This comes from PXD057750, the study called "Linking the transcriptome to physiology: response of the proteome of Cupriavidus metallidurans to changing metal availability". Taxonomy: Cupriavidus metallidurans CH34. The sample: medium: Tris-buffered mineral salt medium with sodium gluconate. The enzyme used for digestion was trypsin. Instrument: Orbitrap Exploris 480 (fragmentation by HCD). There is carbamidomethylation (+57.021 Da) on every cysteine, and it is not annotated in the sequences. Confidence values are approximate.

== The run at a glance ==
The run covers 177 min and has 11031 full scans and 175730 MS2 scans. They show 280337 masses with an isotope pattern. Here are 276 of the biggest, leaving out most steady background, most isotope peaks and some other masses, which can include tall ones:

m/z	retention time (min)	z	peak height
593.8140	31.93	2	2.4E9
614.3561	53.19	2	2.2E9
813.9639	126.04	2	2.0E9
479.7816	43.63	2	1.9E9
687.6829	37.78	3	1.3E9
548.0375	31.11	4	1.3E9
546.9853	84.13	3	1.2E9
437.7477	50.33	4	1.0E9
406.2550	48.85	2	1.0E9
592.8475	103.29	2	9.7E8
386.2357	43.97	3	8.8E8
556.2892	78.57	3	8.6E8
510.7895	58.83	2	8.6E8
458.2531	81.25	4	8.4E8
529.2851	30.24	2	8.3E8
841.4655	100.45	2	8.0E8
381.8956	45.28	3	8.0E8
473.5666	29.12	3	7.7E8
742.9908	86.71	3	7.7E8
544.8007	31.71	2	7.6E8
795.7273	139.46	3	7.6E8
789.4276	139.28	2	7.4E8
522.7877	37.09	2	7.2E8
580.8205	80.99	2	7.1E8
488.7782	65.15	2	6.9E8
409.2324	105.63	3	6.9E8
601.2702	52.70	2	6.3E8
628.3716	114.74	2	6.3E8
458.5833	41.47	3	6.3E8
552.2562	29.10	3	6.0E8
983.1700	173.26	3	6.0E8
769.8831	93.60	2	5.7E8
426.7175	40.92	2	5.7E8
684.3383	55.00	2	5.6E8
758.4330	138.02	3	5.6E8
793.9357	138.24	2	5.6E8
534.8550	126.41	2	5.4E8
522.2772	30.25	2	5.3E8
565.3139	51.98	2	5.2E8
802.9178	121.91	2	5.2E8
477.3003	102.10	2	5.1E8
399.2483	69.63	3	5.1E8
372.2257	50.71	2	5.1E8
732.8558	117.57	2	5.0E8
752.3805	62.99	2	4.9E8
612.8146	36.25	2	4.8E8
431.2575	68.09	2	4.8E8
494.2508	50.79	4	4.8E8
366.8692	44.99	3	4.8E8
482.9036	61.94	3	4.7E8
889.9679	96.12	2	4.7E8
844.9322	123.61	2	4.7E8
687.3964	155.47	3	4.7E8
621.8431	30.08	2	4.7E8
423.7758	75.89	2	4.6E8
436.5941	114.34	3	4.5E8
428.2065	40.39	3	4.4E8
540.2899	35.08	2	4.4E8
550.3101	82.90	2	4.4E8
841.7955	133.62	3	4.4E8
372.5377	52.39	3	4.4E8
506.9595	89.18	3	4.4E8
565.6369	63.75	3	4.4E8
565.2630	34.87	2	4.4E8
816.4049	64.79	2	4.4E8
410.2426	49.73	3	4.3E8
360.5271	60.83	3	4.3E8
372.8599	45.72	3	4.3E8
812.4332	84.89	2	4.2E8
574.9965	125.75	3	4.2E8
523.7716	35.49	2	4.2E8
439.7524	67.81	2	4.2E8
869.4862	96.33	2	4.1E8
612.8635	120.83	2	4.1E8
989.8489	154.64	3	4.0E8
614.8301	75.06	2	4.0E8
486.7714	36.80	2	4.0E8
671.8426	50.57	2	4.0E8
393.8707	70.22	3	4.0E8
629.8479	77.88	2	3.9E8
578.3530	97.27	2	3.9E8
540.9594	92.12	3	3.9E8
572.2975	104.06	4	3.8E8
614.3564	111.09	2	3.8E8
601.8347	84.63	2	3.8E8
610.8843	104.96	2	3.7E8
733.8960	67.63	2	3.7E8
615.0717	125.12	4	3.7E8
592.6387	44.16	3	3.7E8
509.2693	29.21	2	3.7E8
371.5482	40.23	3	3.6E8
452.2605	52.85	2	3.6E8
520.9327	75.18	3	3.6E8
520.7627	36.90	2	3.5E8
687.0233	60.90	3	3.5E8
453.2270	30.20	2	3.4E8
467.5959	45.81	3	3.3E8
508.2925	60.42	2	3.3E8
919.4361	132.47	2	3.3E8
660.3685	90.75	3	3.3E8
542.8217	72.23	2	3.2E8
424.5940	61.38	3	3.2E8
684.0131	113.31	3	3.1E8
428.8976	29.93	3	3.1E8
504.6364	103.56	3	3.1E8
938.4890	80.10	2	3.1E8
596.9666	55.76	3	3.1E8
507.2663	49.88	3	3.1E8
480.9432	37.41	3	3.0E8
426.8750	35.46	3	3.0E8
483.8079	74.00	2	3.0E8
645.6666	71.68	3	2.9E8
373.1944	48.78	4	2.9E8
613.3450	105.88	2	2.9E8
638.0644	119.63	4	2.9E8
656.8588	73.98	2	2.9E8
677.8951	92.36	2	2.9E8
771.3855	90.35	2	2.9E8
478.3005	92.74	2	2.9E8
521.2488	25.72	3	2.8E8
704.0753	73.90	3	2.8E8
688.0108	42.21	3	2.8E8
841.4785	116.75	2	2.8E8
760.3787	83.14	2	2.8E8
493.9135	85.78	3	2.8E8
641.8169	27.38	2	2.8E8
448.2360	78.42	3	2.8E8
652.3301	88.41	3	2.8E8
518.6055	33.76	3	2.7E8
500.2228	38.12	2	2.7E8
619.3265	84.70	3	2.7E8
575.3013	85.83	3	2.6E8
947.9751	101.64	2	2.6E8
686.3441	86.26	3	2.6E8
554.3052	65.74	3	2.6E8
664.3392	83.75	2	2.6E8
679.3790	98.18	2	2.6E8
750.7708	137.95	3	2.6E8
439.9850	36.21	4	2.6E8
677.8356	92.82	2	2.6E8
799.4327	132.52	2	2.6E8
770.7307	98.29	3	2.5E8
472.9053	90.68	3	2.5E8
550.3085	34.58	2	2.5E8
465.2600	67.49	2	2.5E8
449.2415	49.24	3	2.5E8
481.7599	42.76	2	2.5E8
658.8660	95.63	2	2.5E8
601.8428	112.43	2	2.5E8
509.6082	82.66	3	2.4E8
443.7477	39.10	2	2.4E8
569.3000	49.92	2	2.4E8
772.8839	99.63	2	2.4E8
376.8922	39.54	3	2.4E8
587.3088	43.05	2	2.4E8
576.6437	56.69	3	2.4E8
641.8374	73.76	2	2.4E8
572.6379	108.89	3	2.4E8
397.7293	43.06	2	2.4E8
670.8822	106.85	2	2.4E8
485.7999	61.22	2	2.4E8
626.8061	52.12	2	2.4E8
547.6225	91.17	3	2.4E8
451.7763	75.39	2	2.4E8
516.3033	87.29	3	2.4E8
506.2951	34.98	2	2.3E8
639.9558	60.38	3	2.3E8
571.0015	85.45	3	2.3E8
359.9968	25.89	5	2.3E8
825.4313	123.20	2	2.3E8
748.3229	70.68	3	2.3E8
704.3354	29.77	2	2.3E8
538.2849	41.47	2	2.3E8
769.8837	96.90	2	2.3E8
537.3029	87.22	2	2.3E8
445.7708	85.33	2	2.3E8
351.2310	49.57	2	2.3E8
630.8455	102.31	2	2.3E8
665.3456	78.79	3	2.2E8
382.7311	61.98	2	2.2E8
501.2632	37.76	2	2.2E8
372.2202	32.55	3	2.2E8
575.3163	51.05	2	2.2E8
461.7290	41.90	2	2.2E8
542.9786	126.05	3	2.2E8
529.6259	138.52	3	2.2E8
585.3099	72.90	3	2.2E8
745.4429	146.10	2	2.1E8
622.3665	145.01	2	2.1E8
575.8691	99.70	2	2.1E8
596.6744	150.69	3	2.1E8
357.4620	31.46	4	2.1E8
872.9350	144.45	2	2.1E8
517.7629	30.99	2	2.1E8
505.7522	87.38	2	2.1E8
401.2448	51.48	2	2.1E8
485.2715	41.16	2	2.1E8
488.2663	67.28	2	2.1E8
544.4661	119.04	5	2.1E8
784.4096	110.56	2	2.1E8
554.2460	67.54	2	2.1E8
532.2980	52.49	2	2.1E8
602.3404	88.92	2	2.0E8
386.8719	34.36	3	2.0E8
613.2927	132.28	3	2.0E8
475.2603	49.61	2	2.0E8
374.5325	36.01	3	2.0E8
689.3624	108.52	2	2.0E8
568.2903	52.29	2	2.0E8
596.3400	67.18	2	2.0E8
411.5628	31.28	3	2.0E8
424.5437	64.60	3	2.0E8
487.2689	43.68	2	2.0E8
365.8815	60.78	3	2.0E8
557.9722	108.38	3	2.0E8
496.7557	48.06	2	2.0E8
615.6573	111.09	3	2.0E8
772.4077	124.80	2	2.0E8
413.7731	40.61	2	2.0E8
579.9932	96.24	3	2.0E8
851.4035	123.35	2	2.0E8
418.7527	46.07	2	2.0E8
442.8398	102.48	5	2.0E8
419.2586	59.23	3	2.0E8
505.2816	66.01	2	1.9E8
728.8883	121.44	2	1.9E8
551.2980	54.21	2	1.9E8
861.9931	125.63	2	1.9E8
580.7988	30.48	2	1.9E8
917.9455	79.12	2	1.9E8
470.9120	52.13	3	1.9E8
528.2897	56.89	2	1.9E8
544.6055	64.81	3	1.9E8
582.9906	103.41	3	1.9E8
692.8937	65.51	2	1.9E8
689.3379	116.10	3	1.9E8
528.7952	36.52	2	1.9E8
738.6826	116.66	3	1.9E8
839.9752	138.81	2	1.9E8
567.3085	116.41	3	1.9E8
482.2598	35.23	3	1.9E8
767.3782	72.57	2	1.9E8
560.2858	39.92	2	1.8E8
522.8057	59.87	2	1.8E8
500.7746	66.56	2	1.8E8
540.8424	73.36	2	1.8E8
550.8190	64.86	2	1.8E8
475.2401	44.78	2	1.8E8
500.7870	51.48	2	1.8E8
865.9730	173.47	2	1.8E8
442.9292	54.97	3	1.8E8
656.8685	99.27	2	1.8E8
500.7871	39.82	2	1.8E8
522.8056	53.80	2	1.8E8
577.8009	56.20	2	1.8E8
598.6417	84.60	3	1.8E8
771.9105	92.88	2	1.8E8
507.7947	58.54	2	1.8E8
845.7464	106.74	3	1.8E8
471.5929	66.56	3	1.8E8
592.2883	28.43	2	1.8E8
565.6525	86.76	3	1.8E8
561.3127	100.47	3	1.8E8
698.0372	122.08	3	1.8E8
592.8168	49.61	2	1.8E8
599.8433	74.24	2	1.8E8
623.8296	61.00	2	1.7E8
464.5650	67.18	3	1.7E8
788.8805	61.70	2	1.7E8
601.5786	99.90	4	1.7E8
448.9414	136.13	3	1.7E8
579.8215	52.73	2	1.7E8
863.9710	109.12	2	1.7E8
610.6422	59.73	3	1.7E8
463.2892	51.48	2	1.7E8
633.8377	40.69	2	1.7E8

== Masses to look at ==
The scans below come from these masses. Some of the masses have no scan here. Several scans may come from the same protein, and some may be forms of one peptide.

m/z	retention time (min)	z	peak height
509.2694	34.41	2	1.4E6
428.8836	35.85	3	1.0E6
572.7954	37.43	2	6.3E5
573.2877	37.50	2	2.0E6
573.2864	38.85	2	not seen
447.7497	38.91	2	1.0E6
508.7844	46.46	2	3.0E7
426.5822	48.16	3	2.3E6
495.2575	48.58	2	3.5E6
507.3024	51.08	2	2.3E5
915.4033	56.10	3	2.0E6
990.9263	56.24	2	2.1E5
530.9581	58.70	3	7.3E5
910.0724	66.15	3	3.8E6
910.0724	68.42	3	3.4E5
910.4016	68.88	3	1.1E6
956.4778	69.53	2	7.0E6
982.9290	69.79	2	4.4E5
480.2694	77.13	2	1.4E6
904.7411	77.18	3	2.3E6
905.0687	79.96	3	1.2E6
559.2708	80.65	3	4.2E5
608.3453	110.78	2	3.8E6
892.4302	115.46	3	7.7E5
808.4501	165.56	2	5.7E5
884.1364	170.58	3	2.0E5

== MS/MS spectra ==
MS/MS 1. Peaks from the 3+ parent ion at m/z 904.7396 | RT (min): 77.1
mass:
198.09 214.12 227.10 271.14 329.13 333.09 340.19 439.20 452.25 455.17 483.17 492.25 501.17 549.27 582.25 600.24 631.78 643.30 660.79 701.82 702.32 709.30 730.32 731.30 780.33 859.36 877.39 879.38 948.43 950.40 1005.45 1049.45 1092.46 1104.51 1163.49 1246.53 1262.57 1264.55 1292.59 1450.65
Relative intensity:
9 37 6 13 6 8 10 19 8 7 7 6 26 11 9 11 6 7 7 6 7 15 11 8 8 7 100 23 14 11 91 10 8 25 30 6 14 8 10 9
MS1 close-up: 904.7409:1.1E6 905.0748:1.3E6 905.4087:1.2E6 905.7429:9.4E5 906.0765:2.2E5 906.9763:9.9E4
First choice: NVGSFDKNDDAVGTGMVGAPACGDVMK [very strong, 99%]
Source protein: Iron-sulfur cluster assembly scaffold protein IscU (iscU, Q1LPL4)
Fragment matches: b2 (214.12), b3 (271.14), int PAC (329.13), int CGD (333.09), y8^2 (439.20), y4 (492.25), int PACGD (501.17), y5 (549.27), b11^2 (582.25), int PACGDV (600.24), b12^2 (631.78), b14-H2O^2 (701.82), b14-NH3^2 (702.32), y6 (709.30), b15-H2O^2 (730.32), y7 (780.33), y8-H2O (859.36), y8 (877.39), y9 (948.43), y10 (1005.45), b10 (1092.46), y11 (1104.51), b11 (1163.49), b12 (1262.57), y13 (1292.59), y15 (1450.65)

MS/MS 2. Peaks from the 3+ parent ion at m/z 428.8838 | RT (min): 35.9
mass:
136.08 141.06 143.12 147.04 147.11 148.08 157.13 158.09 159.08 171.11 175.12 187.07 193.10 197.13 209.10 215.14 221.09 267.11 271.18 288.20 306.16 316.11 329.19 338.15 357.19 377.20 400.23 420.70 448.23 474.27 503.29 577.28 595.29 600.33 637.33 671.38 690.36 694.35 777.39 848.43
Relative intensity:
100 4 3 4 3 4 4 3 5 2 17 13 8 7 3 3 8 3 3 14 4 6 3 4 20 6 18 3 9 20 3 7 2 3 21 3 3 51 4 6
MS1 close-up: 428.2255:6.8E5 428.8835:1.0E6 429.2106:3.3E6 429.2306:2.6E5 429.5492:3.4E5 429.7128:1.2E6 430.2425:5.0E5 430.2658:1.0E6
First choice: VAEHASLEAAMR [very strong, 99%]
Source protein: Glucokinase (glk, Q1LB18)
Fragment matches: a2 (143.12), y1-NH3 (158.09), b2 (171.11), y1 (175.12), y2 (306.16), y3 (377.20), y4 (448.23), y5 (577.28), b6 (595.29), y6 (690.36), y7 (777.39), y8 (848.43)

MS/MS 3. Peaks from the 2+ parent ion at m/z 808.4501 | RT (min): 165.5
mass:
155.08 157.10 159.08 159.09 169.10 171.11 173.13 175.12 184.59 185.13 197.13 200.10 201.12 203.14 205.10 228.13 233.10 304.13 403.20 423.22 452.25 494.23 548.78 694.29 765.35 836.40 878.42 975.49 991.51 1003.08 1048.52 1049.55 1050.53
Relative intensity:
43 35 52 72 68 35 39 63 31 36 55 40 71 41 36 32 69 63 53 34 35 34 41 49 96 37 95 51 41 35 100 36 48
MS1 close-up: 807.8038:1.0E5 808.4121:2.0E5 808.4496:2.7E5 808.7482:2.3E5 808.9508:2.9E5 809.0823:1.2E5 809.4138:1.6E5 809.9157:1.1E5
First choice: none found
Part of the spectrum fits: TMAVIGYGNIGAQVGILAEAMGMR (3+, m/z 808.41): y1 (175.12), b2 (233.10), b3 (304.13), b4 (403.20), y4 (494.23), y8 (878.42), y9 (991.51), y10 (1048.52)

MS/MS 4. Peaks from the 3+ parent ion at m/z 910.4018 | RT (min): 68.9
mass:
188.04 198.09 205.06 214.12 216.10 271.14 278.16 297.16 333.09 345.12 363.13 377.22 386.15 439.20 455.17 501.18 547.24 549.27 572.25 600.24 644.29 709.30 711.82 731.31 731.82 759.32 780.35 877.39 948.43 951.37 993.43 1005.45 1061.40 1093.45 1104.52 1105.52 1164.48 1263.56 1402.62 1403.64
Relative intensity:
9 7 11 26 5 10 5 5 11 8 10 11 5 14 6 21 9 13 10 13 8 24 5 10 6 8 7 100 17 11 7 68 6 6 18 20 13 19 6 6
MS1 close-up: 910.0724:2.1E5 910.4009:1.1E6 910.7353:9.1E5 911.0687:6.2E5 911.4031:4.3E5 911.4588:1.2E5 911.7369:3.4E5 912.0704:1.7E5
Against scan 1, the neutral mass is about 16.99 Da heavier. Recurring here: scan 1's b3, y5, y6, y8, y8^2, y9, y10 and y11.
First choice: NVGSFDKN[+0.9840]DDAVGTGM[+15.9949]VGAPACGDVMK [strong, 85%]
Source protein: Iron-sulfur cluster assembly scaffold protein IscU (iscU, Q1LPL4)
Fragment matches: int GTG-H2O (198.09), int GM[+15.9949] (205.06), b2 (214.12), int GTG (216.10), b3 (271.14), y2 (278.16), int GAPA (297.16), int CGD (333.09), int GTGM[+15.9949] (363.13), y3 (377.22), int PACG (386.15), y8^2 (439.20), int PACGD (501.18), y5 (549.27), int PACGDV (600.24), y6 (709.30), b15-NH3^2 (731.31), y8 (877.39), y9 (948.43), y10 (1005.45), b10 (1093.45), y11 (1104.52), y11 M+1 (1105.52), b11 (1164.48), b12 (1263.56)

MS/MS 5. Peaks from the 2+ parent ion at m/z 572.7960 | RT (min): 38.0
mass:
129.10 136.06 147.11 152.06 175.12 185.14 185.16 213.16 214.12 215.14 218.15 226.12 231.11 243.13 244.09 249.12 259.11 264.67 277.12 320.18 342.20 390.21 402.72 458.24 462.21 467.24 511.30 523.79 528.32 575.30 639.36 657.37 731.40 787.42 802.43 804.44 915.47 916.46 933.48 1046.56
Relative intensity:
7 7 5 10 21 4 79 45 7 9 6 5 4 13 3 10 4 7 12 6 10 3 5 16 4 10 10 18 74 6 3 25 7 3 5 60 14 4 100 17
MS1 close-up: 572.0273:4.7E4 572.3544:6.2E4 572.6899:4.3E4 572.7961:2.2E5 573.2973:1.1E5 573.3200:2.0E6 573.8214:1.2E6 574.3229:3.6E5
First choice: VNEAGVIEDAK [strong, 90%]
Source protein: Iron-sulfur cluster assembly scaffold protein IscU (iscU, Q1LPL4)
Fragment matches: y1-H2O (129.10), y1 (147.11), b2 (214.12), y2 (218.15), y4 (462.21), y5 (575.30), y7 (731.40), y8 (802.43)

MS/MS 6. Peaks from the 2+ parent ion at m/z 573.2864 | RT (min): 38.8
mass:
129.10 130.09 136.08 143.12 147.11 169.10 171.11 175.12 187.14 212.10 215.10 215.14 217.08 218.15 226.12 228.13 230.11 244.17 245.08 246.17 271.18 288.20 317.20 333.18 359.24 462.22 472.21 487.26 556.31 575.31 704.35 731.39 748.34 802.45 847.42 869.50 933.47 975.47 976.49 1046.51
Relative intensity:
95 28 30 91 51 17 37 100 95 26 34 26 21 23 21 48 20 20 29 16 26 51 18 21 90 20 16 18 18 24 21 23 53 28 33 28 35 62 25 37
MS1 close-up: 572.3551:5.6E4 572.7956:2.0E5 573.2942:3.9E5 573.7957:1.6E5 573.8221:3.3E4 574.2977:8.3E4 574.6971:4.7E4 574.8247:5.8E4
Against scan 5, the neutral mass is about 0.98 Da heavier. Recurring here: that scan's y1, y2, y4, y5 and y7. Moved by the same mass: that scan's b2 to 215.10.
First choice: VN[+0.9840]EAGVIEDAK [very strong, 99%]
Source protein: Iron-sulfur cluster assembly scaffold protein IscU (iscU, Q1LPL4)
Fragment matches: y1-H2O (129.10), y1-NH3 (130.09), y1 (147.11), b2 (215.10), y2 (218.15), int AGV (228.13), y3 (333.18), y4 (462.22), b5 (472.21), y5 (575.31), y7 (731.39), y8 (802.45), y10 (1046.51)

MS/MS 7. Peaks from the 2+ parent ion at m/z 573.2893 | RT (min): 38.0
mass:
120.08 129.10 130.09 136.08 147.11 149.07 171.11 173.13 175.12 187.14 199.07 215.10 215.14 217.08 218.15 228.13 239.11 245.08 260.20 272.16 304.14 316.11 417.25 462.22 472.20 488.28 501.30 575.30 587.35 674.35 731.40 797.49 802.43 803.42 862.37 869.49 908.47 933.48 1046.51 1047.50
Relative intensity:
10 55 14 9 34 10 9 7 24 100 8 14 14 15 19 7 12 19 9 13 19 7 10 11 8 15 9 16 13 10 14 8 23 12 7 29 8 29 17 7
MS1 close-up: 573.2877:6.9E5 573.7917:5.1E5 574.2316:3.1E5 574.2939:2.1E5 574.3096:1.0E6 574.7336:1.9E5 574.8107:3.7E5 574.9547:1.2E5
Same precursor as scan 6. The peaks in common include that scan's b5, y1, y2, y4, y5, y7, y8 and y10.
First choice: VN[+0.9840]EAGVIEDAK [very strong, 99%]
Source protein: Iron-sulfur cluster assembly scaffold protein IscU (iscU, Q1LPL4)
Fragment matches: y1-H2O (129.10), y1-NH3 (130.09), y1 (147.11), b2 (215.10), y2 (218.15), int AGV (228.13), int N[+0.9840]EA (316.11), y4 (462.22), b5 (472.20), y5 (575.30), y7 (731.40), y8 (802.43), y10 (1046.51)

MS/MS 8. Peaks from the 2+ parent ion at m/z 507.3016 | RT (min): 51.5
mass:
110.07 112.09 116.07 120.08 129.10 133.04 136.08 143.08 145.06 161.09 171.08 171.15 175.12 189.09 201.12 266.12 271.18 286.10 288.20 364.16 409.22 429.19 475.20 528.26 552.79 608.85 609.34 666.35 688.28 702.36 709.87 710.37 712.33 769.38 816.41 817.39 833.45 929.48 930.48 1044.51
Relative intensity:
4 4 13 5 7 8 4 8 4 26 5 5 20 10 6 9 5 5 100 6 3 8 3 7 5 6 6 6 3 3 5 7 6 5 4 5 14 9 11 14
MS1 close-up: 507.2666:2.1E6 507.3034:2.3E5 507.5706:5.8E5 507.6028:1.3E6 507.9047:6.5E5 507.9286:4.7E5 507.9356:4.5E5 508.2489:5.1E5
First choice: unknown

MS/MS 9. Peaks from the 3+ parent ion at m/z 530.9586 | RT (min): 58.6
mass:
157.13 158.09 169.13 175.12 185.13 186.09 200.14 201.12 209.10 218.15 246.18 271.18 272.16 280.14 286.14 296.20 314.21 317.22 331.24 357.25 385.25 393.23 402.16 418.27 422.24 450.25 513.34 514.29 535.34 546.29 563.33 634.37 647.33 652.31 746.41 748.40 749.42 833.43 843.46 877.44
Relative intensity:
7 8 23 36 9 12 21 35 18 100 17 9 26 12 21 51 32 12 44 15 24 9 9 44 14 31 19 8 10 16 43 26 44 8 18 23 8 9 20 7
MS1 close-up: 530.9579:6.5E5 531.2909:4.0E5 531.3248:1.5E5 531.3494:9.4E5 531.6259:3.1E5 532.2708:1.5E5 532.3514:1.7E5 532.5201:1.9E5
First choice: HAAIGLANPVTGDQVK [very strong, 99%]
Source protein: Glucokinase (glk, Q1LB18)
Fragment matches: b2 (209.10), y2 (246.18), b3 (280.14), b4 (393.23), int TGDQ (402.16), y8^2 (422.24), b5 (450.25), b11-H2O^2 (514.29), a6 (535.34), y5 (546.29), b6 (563.33), b7 (634.37), y6 (647.33), y7 (746.41), b8 (748.40), y8 (843.46)

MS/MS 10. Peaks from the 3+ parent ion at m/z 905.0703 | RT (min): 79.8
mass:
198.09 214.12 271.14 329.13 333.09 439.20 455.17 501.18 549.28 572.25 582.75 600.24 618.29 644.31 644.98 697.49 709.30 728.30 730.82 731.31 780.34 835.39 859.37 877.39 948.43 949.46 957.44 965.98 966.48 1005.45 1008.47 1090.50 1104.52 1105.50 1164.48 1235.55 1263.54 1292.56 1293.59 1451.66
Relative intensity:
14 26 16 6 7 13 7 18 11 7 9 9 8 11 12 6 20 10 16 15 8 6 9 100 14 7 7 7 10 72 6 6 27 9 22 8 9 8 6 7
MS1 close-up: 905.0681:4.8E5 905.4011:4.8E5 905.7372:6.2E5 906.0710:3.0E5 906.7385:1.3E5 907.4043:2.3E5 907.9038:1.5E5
Compared with scan 1, this peptide measures about 0.99 Da heavier. Shared peaks include scan 1's y5, y6, y7, y8, y8^2, y9, y10 and y11. Shifted by that mass, divided by the ion's charge: that scan's b11 to 1164.48, b11^2 to 582.75, b12 to 1263.54.
First choice: NVGSFDKN[+0.9840]DDAVGTGMVGAPACGDVMK [strong, 90%]
Source protein: Iron-sulfur cluster assembly scaffold protein IscU (iscU, Q1LPL4)
Fragment matches: b2 (214.12), b3 (271.14), int PAC (329.13), int CGD (333.09), y8^2 (439.20), int PACGD (501.18), y5 (549.28), b11^2 (582.75), y12^2 (618.29), y6 (709.30), b15-H2O^2 (730.82), b15-NH3^2 (731.31), y7 (780.34), y8-H2O (859.37), y8 (877.39), y9 (948.43), y10 (1005.45), y11 (1104.52), b11 (1164.48), y12 (1235.55), b12 (1263.54)

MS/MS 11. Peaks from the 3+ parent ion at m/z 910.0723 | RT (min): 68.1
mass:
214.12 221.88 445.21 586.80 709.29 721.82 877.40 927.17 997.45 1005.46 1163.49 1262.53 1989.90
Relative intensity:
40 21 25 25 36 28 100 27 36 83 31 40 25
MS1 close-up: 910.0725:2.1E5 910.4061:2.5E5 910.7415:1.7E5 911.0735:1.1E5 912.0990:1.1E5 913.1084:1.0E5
Relative to scan 4, this peptide measures about 0.99 Da lighter. The peaks in common include scan 4's b2, y6, y8 and y10. Shifted by that mass: scan 4's b11 to 1163.49.
First choice: NVGSFDKNDDAVGTGM[+15.9949]VGAPACGDVMK [weak, 60%]
Source protein: Iron-sulfur cluster assembly scaffold protein IscU (iscU, Q1LPL4), if the peptide is right
Fragment matches: b2 (214.12), y6 (709.29), y8 (877.40), y10 (1005.46), b11 (1163.49)

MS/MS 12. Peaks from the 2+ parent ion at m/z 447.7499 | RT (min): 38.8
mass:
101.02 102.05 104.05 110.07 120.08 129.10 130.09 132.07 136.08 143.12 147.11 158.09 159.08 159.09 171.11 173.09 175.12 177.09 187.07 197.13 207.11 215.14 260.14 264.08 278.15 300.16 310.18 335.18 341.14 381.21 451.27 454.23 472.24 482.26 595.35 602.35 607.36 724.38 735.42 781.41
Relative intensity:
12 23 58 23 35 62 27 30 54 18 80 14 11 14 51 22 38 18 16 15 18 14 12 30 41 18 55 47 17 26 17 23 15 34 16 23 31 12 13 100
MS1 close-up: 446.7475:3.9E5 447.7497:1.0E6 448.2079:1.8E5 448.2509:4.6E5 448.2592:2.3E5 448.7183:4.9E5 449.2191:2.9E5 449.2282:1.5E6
First choice: IGEITAYK [very strong, 99%]
Source protein: Glucokinase (glk, Q1LB18)
Fragment matches: immonium E (102.05), y1-H2O (129.10), y1-NH3 (130.09), immonium Y (136.08), a2 (143.12), y1 (147.11), int GE-CO (159.08), b2 (171.11), int TA (173.09), int GE (187.07), int IT-H2O (197.13), int IT (215.14), b3 (300.16), y2 (310.18), y3 (381.21), y4 (482.26), y5 (595.35), y6 (724.38), y7 (781.41)

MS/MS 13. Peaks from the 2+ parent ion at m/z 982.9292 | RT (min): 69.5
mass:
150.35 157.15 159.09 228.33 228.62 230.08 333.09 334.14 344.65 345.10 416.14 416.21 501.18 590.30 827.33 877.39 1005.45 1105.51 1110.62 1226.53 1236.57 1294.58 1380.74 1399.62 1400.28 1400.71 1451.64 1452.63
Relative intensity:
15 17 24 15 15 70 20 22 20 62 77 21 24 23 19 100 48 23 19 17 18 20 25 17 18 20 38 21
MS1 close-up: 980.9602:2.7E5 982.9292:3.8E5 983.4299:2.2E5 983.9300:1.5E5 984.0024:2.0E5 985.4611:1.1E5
Relative to scan 1, this peptide measures about 747.35 Da lighter. The peaks in common include that scan's y8 and y10. Shifted by that mass: that scan's b10 to 345.10 (b3 here), b11 to 416.14 (b4 here).
First choice: NDDAVGTGMVGAPACGDVMK [strong, 90%]
Source protein: Iron-sulfur cluster assembly scaffold protein IscU (iscU, Q1LPL4)
Fragment matches: b2 (230.08), int CGD (333.09), b3 (345.10), b4 (416.14), int PACGD (501.18), y8 (877.39), y10 (1005.45)

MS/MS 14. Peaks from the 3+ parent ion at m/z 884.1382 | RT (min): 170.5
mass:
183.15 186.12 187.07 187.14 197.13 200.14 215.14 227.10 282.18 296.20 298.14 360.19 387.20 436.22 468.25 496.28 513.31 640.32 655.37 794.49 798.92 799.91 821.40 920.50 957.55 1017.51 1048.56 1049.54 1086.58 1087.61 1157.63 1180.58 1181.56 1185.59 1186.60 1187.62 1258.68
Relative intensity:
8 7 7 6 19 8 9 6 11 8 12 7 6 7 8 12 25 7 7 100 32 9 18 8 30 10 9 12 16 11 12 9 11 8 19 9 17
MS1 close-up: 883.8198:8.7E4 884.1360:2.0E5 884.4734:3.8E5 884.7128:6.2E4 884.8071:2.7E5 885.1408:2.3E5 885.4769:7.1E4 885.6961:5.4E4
First choice: MGSFLADVPVYVITAEYPALPGLAR [strong, 90%]
Source protein: Glucokinase (glk, Q1LB18)
Fragment matches: int AD (187.07), int IT-CO (187.14), int VP (197.13), int IT (215.14), int PAL (282.18), int VPV (296.20), int PVY (360.19), y5-NH3 (496.28), y5 (513.31), y8 (794.49), b8 (821.40), y9 (957.55), b10 (1017.51), y10 (1086.58), y11 (1157.63), b11 (1180.58), y12 (1258.68)

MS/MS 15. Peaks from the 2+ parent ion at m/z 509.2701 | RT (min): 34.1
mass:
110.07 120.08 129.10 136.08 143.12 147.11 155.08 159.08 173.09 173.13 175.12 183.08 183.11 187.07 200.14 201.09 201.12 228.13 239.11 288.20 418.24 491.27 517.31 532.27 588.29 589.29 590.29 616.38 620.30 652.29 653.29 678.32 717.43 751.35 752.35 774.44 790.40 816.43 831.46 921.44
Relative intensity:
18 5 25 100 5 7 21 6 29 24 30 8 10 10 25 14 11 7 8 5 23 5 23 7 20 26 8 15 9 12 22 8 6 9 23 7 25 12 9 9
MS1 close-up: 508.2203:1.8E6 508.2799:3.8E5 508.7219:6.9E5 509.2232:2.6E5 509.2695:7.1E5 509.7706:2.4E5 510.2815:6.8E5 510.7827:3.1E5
First choice: none found

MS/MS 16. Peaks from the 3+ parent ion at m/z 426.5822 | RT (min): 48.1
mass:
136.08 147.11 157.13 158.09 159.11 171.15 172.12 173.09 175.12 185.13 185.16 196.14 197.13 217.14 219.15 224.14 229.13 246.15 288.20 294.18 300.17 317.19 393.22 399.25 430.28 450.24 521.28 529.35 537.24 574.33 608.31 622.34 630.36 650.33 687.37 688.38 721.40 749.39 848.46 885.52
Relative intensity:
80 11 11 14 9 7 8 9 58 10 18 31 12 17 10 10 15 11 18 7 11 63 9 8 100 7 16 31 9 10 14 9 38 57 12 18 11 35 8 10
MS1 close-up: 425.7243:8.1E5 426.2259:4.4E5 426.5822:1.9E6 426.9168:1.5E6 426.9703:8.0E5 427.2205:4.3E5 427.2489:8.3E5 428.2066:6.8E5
First choice: LAAHGAEVVLAAR [very strong, 99%]
Source protein: Short-chain dehydrogenase/reductase SDR (Rmet_4614, Q1LEF0)
Fragment matches: a2 (157.13), y1-NH3 (158.09), y1 (175.12), b2 (185.13), y2-NH3 (229.13), y2 (246.15), y3-NH3 (300.17), y3 (317.19), b4 (393.22), y4 (430.28), b5 (450.24), b6 (521.28), y5 (529.35), b7 (650.33), a8 (721.40), b8 (749.39), b9 (848.46), y9 (885.52)

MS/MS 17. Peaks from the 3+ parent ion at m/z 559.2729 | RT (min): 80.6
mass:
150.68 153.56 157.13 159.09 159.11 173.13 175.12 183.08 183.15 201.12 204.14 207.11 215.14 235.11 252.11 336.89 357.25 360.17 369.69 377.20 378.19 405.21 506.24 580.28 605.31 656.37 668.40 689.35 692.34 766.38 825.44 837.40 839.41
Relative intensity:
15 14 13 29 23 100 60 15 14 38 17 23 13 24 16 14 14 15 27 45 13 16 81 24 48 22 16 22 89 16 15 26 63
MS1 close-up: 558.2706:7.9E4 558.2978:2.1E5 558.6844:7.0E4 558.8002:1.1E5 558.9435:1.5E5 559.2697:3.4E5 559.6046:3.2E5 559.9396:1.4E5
First choice: LTNHNWAFSVEAMR [very strong, 99%]
Source protein: Glucokinase (glk, Q1LB18)
Fragment matches: immonium W (159.09), y1 (175.12), int FS-CO (207.11), b2 (215.14), int FS (235.11), int NH (252.11), y3-NH3 (360.17), y3 (377.20), y4 (506.24), b5 (580.28), y5 (605.31), y6 (692.34), b7 (837.40), y7 (839.41)

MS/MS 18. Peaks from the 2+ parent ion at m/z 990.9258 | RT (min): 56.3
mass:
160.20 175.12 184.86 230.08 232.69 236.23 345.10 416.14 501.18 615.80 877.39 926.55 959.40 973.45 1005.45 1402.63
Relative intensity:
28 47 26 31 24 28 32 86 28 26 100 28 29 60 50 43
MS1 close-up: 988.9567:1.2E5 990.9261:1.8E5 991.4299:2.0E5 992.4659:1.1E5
Against scan 13, the neutral mass is about 15.99 Da heavier. Recurring here: that scan's b2, b3, b4, y8 and y10.
First choice: NDDAVGTGM[+15.9949]VGAPACGDVMK [strong, 90%]
Source protein: Iron-sulfur cluster assembly scaffold protein IscU (iscU, Q1LPL4)
Fragment matches: b2 (230.08), b3 (345.10), b4 (416.14), int PACGD (501.18), y8 (877.39), y10 (1005.45)

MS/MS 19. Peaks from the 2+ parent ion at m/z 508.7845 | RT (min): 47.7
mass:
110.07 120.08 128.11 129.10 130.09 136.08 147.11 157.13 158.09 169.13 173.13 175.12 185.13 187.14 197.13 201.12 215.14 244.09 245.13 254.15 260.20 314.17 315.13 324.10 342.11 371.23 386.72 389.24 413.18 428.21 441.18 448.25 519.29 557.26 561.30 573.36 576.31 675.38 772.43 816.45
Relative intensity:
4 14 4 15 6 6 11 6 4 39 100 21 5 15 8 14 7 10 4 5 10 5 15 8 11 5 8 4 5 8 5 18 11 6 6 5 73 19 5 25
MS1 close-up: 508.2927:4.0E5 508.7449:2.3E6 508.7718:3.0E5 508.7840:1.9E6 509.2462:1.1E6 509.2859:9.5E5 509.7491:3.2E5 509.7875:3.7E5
First choice: TVDQALEIK [very strong, 99%]
Source protein: Iron-sulfur cluster assembly scaffold protein IscU (iscU, Q1LPL4)
Fragment matches: y1-H2O (129.10), y1-NH3 (130.09), y1 (147.11), a2 (173.13), b2 (201.12), y2 (260.20), int ALE (314.17), int DQA (315.13), y3-H2O (371.23), y3 (389.24), int DQAL (428.21), y5 (573.36), y7 (816.45)

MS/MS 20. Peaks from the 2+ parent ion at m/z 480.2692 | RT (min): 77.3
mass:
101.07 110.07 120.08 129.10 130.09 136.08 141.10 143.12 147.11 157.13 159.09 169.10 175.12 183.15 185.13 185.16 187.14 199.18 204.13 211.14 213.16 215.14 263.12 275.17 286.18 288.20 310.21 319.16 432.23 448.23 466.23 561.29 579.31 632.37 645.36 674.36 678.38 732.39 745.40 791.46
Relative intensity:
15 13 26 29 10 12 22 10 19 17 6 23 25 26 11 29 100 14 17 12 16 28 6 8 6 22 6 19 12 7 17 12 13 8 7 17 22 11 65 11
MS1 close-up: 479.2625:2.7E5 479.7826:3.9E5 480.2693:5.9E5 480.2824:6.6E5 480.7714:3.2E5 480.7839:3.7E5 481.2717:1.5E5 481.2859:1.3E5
First choice: TLALEWAR [very strong, 99%]
Source protein: Short-chain dehydrogenase/reductase SDR (Rmet_4614, Q1LEF0)
Fragment matches: immonium W (159.09), y1 (175.12), a2 (187.14), b2 (215.14), b3 (286.18), y3 (432.23), y5 (674.36), y6 (745.40)

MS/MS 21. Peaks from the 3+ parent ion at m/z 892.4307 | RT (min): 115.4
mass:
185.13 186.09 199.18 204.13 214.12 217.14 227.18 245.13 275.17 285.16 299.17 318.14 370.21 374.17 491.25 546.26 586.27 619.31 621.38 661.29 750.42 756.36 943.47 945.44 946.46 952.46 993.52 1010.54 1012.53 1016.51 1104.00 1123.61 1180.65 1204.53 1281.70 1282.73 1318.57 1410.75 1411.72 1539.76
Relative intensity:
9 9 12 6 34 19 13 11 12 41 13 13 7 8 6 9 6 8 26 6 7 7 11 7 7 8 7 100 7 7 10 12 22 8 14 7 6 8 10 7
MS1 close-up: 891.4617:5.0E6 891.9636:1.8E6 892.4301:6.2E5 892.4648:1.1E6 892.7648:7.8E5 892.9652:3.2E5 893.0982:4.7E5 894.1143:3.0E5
First choice: VNALAPGYIDTEINHDFWQTDAGK [strong, 90%]
Source protein: Short-chain dehydrogenase/reductase SDR (Rmet_4614, Q1LEF0)
Fragment matches: y2 (204.13), b2 (214.12), y3 (275.17), b3 (285.16), int NAL (299.17), int PGY (318.14), int NALA (370.21), y5 (491.25), int PGYID (546.26), y6 (619.31), y16^2 (945.44), y8 (952.46), y19^2 (1104.00), y10 (1204.53), y11 (1318.57)

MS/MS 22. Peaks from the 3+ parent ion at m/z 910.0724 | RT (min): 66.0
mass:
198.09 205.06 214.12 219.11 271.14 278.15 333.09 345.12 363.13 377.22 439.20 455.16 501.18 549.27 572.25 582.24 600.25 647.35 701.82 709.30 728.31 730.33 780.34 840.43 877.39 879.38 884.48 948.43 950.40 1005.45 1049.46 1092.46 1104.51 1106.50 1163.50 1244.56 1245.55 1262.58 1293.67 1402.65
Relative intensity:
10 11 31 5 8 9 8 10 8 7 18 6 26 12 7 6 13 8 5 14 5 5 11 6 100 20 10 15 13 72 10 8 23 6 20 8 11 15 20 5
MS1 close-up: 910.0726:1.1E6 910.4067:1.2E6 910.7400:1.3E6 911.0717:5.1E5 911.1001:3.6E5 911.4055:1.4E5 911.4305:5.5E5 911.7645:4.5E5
Relative to scan 4, this peptide measures about 0.99 Da lighter. Recurring here: scan 4's y3, y5, y6, y8, y8^2, y9, y10 and y11. Shifted by that mass: scan 4's b10 to 1092.46, b11 to 1163.50, b12 to 1262.58.
First choice: NVGSFDKNDDAVGTGM[+15.9949]VGAPACGDVMK [very strong, 99%]
Source protein: Iron-sulfur cluster assembly scaffold protein IscU (iscU, Q1LPL4)
Fragment matches: int GM[+15.9949] (205.06), b2 (214.12), b3 (271.14), y2 (278.15), int CGD (333.09), int GTGM[+15.9949] (363.13), y3 (377.22), y8^2 (439.20), int PACGD (501.18), y5 (549.27), b11^2 (582.24), int PACGDV (600.25), b14-H2O^2 (701.82), y6 (709.30), b15-H2O^2 (730.33), y7 (780.34), y8 (877.39), y9 (948.43), y10 (1005.45), b10 (1092.46), y11 (1104.51), b11 (1163.50), b12-H2O (1244.56), b12-NH3 (1245.55), b12 (1262.58), y15-CH4SO (1402.65)

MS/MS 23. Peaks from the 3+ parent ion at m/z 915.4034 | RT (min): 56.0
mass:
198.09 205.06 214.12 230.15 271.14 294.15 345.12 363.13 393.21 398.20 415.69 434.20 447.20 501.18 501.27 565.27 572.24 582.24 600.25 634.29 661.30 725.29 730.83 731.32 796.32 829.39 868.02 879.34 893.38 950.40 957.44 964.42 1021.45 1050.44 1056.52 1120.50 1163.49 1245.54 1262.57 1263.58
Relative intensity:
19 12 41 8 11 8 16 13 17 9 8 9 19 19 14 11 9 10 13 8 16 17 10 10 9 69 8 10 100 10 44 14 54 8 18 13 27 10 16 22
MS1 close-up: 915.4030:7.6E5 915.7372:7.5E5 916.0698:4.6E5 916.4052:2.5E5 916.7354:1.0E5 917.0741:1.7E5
Compared with scan 22, the neutral mass is about 15.99 Da heavier. Recurring here: scan 22's b2, b3, b11, b11^2 and b12. Shifted by that mass: that scan's y2 to 294.15, y3 to 393.21, y5 to 565.27, y6 to 725.29, y8 to 893.38.
First choice: NVGSFDKNDDAVGTGM[+15.9949]VGAPACGDVM[+15.9949]K [strong, 90%]
Source protein: Iron-sulfur cluster assembly scaffold protein IscU (iscU, Q1LPL4)
Fragment matches: int GM[+15.9949] (205.06), b2 (214.12), y2-CH4SO (230.15), b3 (271.14), y2 (294.15), int GTGM[+15.9949] (363.13), y3 (393.21), y8^2 (447.20), int PACGD (501.18), y5-CH4SO (501.27), y5 (565.27), b11^2 (582.24), int PACGDV (600.25), y6-CH4SO (661.30), y6 (725.29), b15-NH3^2 (730.83), y8-CH4SO (829.39), y8 (893.38), y10-CH4SO (957.44), y9 (964.42), y10 (1021.45), y11 (1120.50), b11 (1163.49), b12-NH3 (1245.54), b12 (1262.57), b12 M+1 (1263.58)

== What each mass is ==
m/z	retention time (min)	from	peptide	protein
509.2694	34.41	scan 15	not assigned	-
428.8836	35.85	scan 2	VAEHASLEAAMR	glk
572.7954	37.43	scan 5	VNEAGVIEDAK	iscU
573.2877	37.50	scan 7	VN[+0.9840]EAGVIEDAK	iscU
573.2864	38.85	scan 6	VN[+0.9840]EAGVIEDAK	iscU
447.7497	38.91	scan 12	IGEITAYK	glk
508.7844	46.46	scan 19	TVDQALEIK	iscU
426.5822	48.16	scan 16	LAAHGAEVVLAAR	Short-chain dehydrogenase/reductase SDR (Q1LEF0)
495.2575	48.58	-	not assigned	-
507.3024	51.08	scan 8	not assigned	-
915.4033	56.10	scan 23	NVGSFDKNDDAVGTGM[+15.9949]VGAPACGDVM[+15.9949]K	iscU
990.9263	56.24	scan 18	NDDAVGTGM[+15.9949]VGAPACGDVMK	iscU
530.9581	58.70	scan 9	HAAIGLANPVTGDQVK	glk
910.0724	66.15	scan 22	NVGSFDKNDDAVGTGM[+15.9949]VGAPACGDVMK	iscU
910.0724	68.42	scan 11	NVGSFDKNDDAVGTGM[+15.9949]VGAPACGDVMK (uncertain)	iscU, if the peptide is right
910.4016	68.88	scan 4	NVGSFDKN[+0.9840]DDAVGTGM[+15.9949]VGAPACGDVMK	iscU
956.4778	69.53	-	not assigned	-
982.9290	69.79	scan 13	NDDAVGTGMVGAPACGDVMK	iscU
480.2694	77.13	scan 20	TLALEWAR	Short-chain dehydrogenase/reductase SDR (Q1LEF0)
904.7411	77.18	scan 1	NVGSFDKNDDAVGTGMVGAPACGDVMK	iscU
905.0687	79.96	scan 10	NVGSFDKN[+0.9840]DDAVGTGMVGAPACGDVMK	iscU
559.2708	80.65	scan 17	LTNHNWAFSVEAMR	glk
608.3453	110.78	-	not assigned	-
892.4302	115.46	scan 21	VNALAPGYIDTEINHDFWQTDAGK	Short-chain dehydrogenase/reductase SDR (Q1LEF0)
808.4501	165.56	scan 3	not assigned	-
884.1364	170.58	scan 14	MGSFLADVPVYVITAEYPALPGLAR	glk

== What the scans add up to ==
- Scans 1, 4, 5, 6, 7, 10, 13, 18, 19, 22 and 23: 4 peptides of Iron-sulfur cluster assembly scaffold protein IscU (iscU, Q1LPL4). These scans cover residues 16-42, 47-57 and 81-89 of its 133 residues. Scan 11 may belong here too.
- Scans 2, 9, 12, 14 and 17: 5 peptides of Glucokinase (glk, Q1LB18). These scans cover residues 31-50, 64-93 and 294-318 of its 336 residues.
- Scans 16, 20 and 21: 3 peptides of Short-chain dehydrogenase/reductase SDR (Rmet_4614, Q1LEF0). These scans cover residues 30-42, 167-174 and 179-202 of its 250 residues.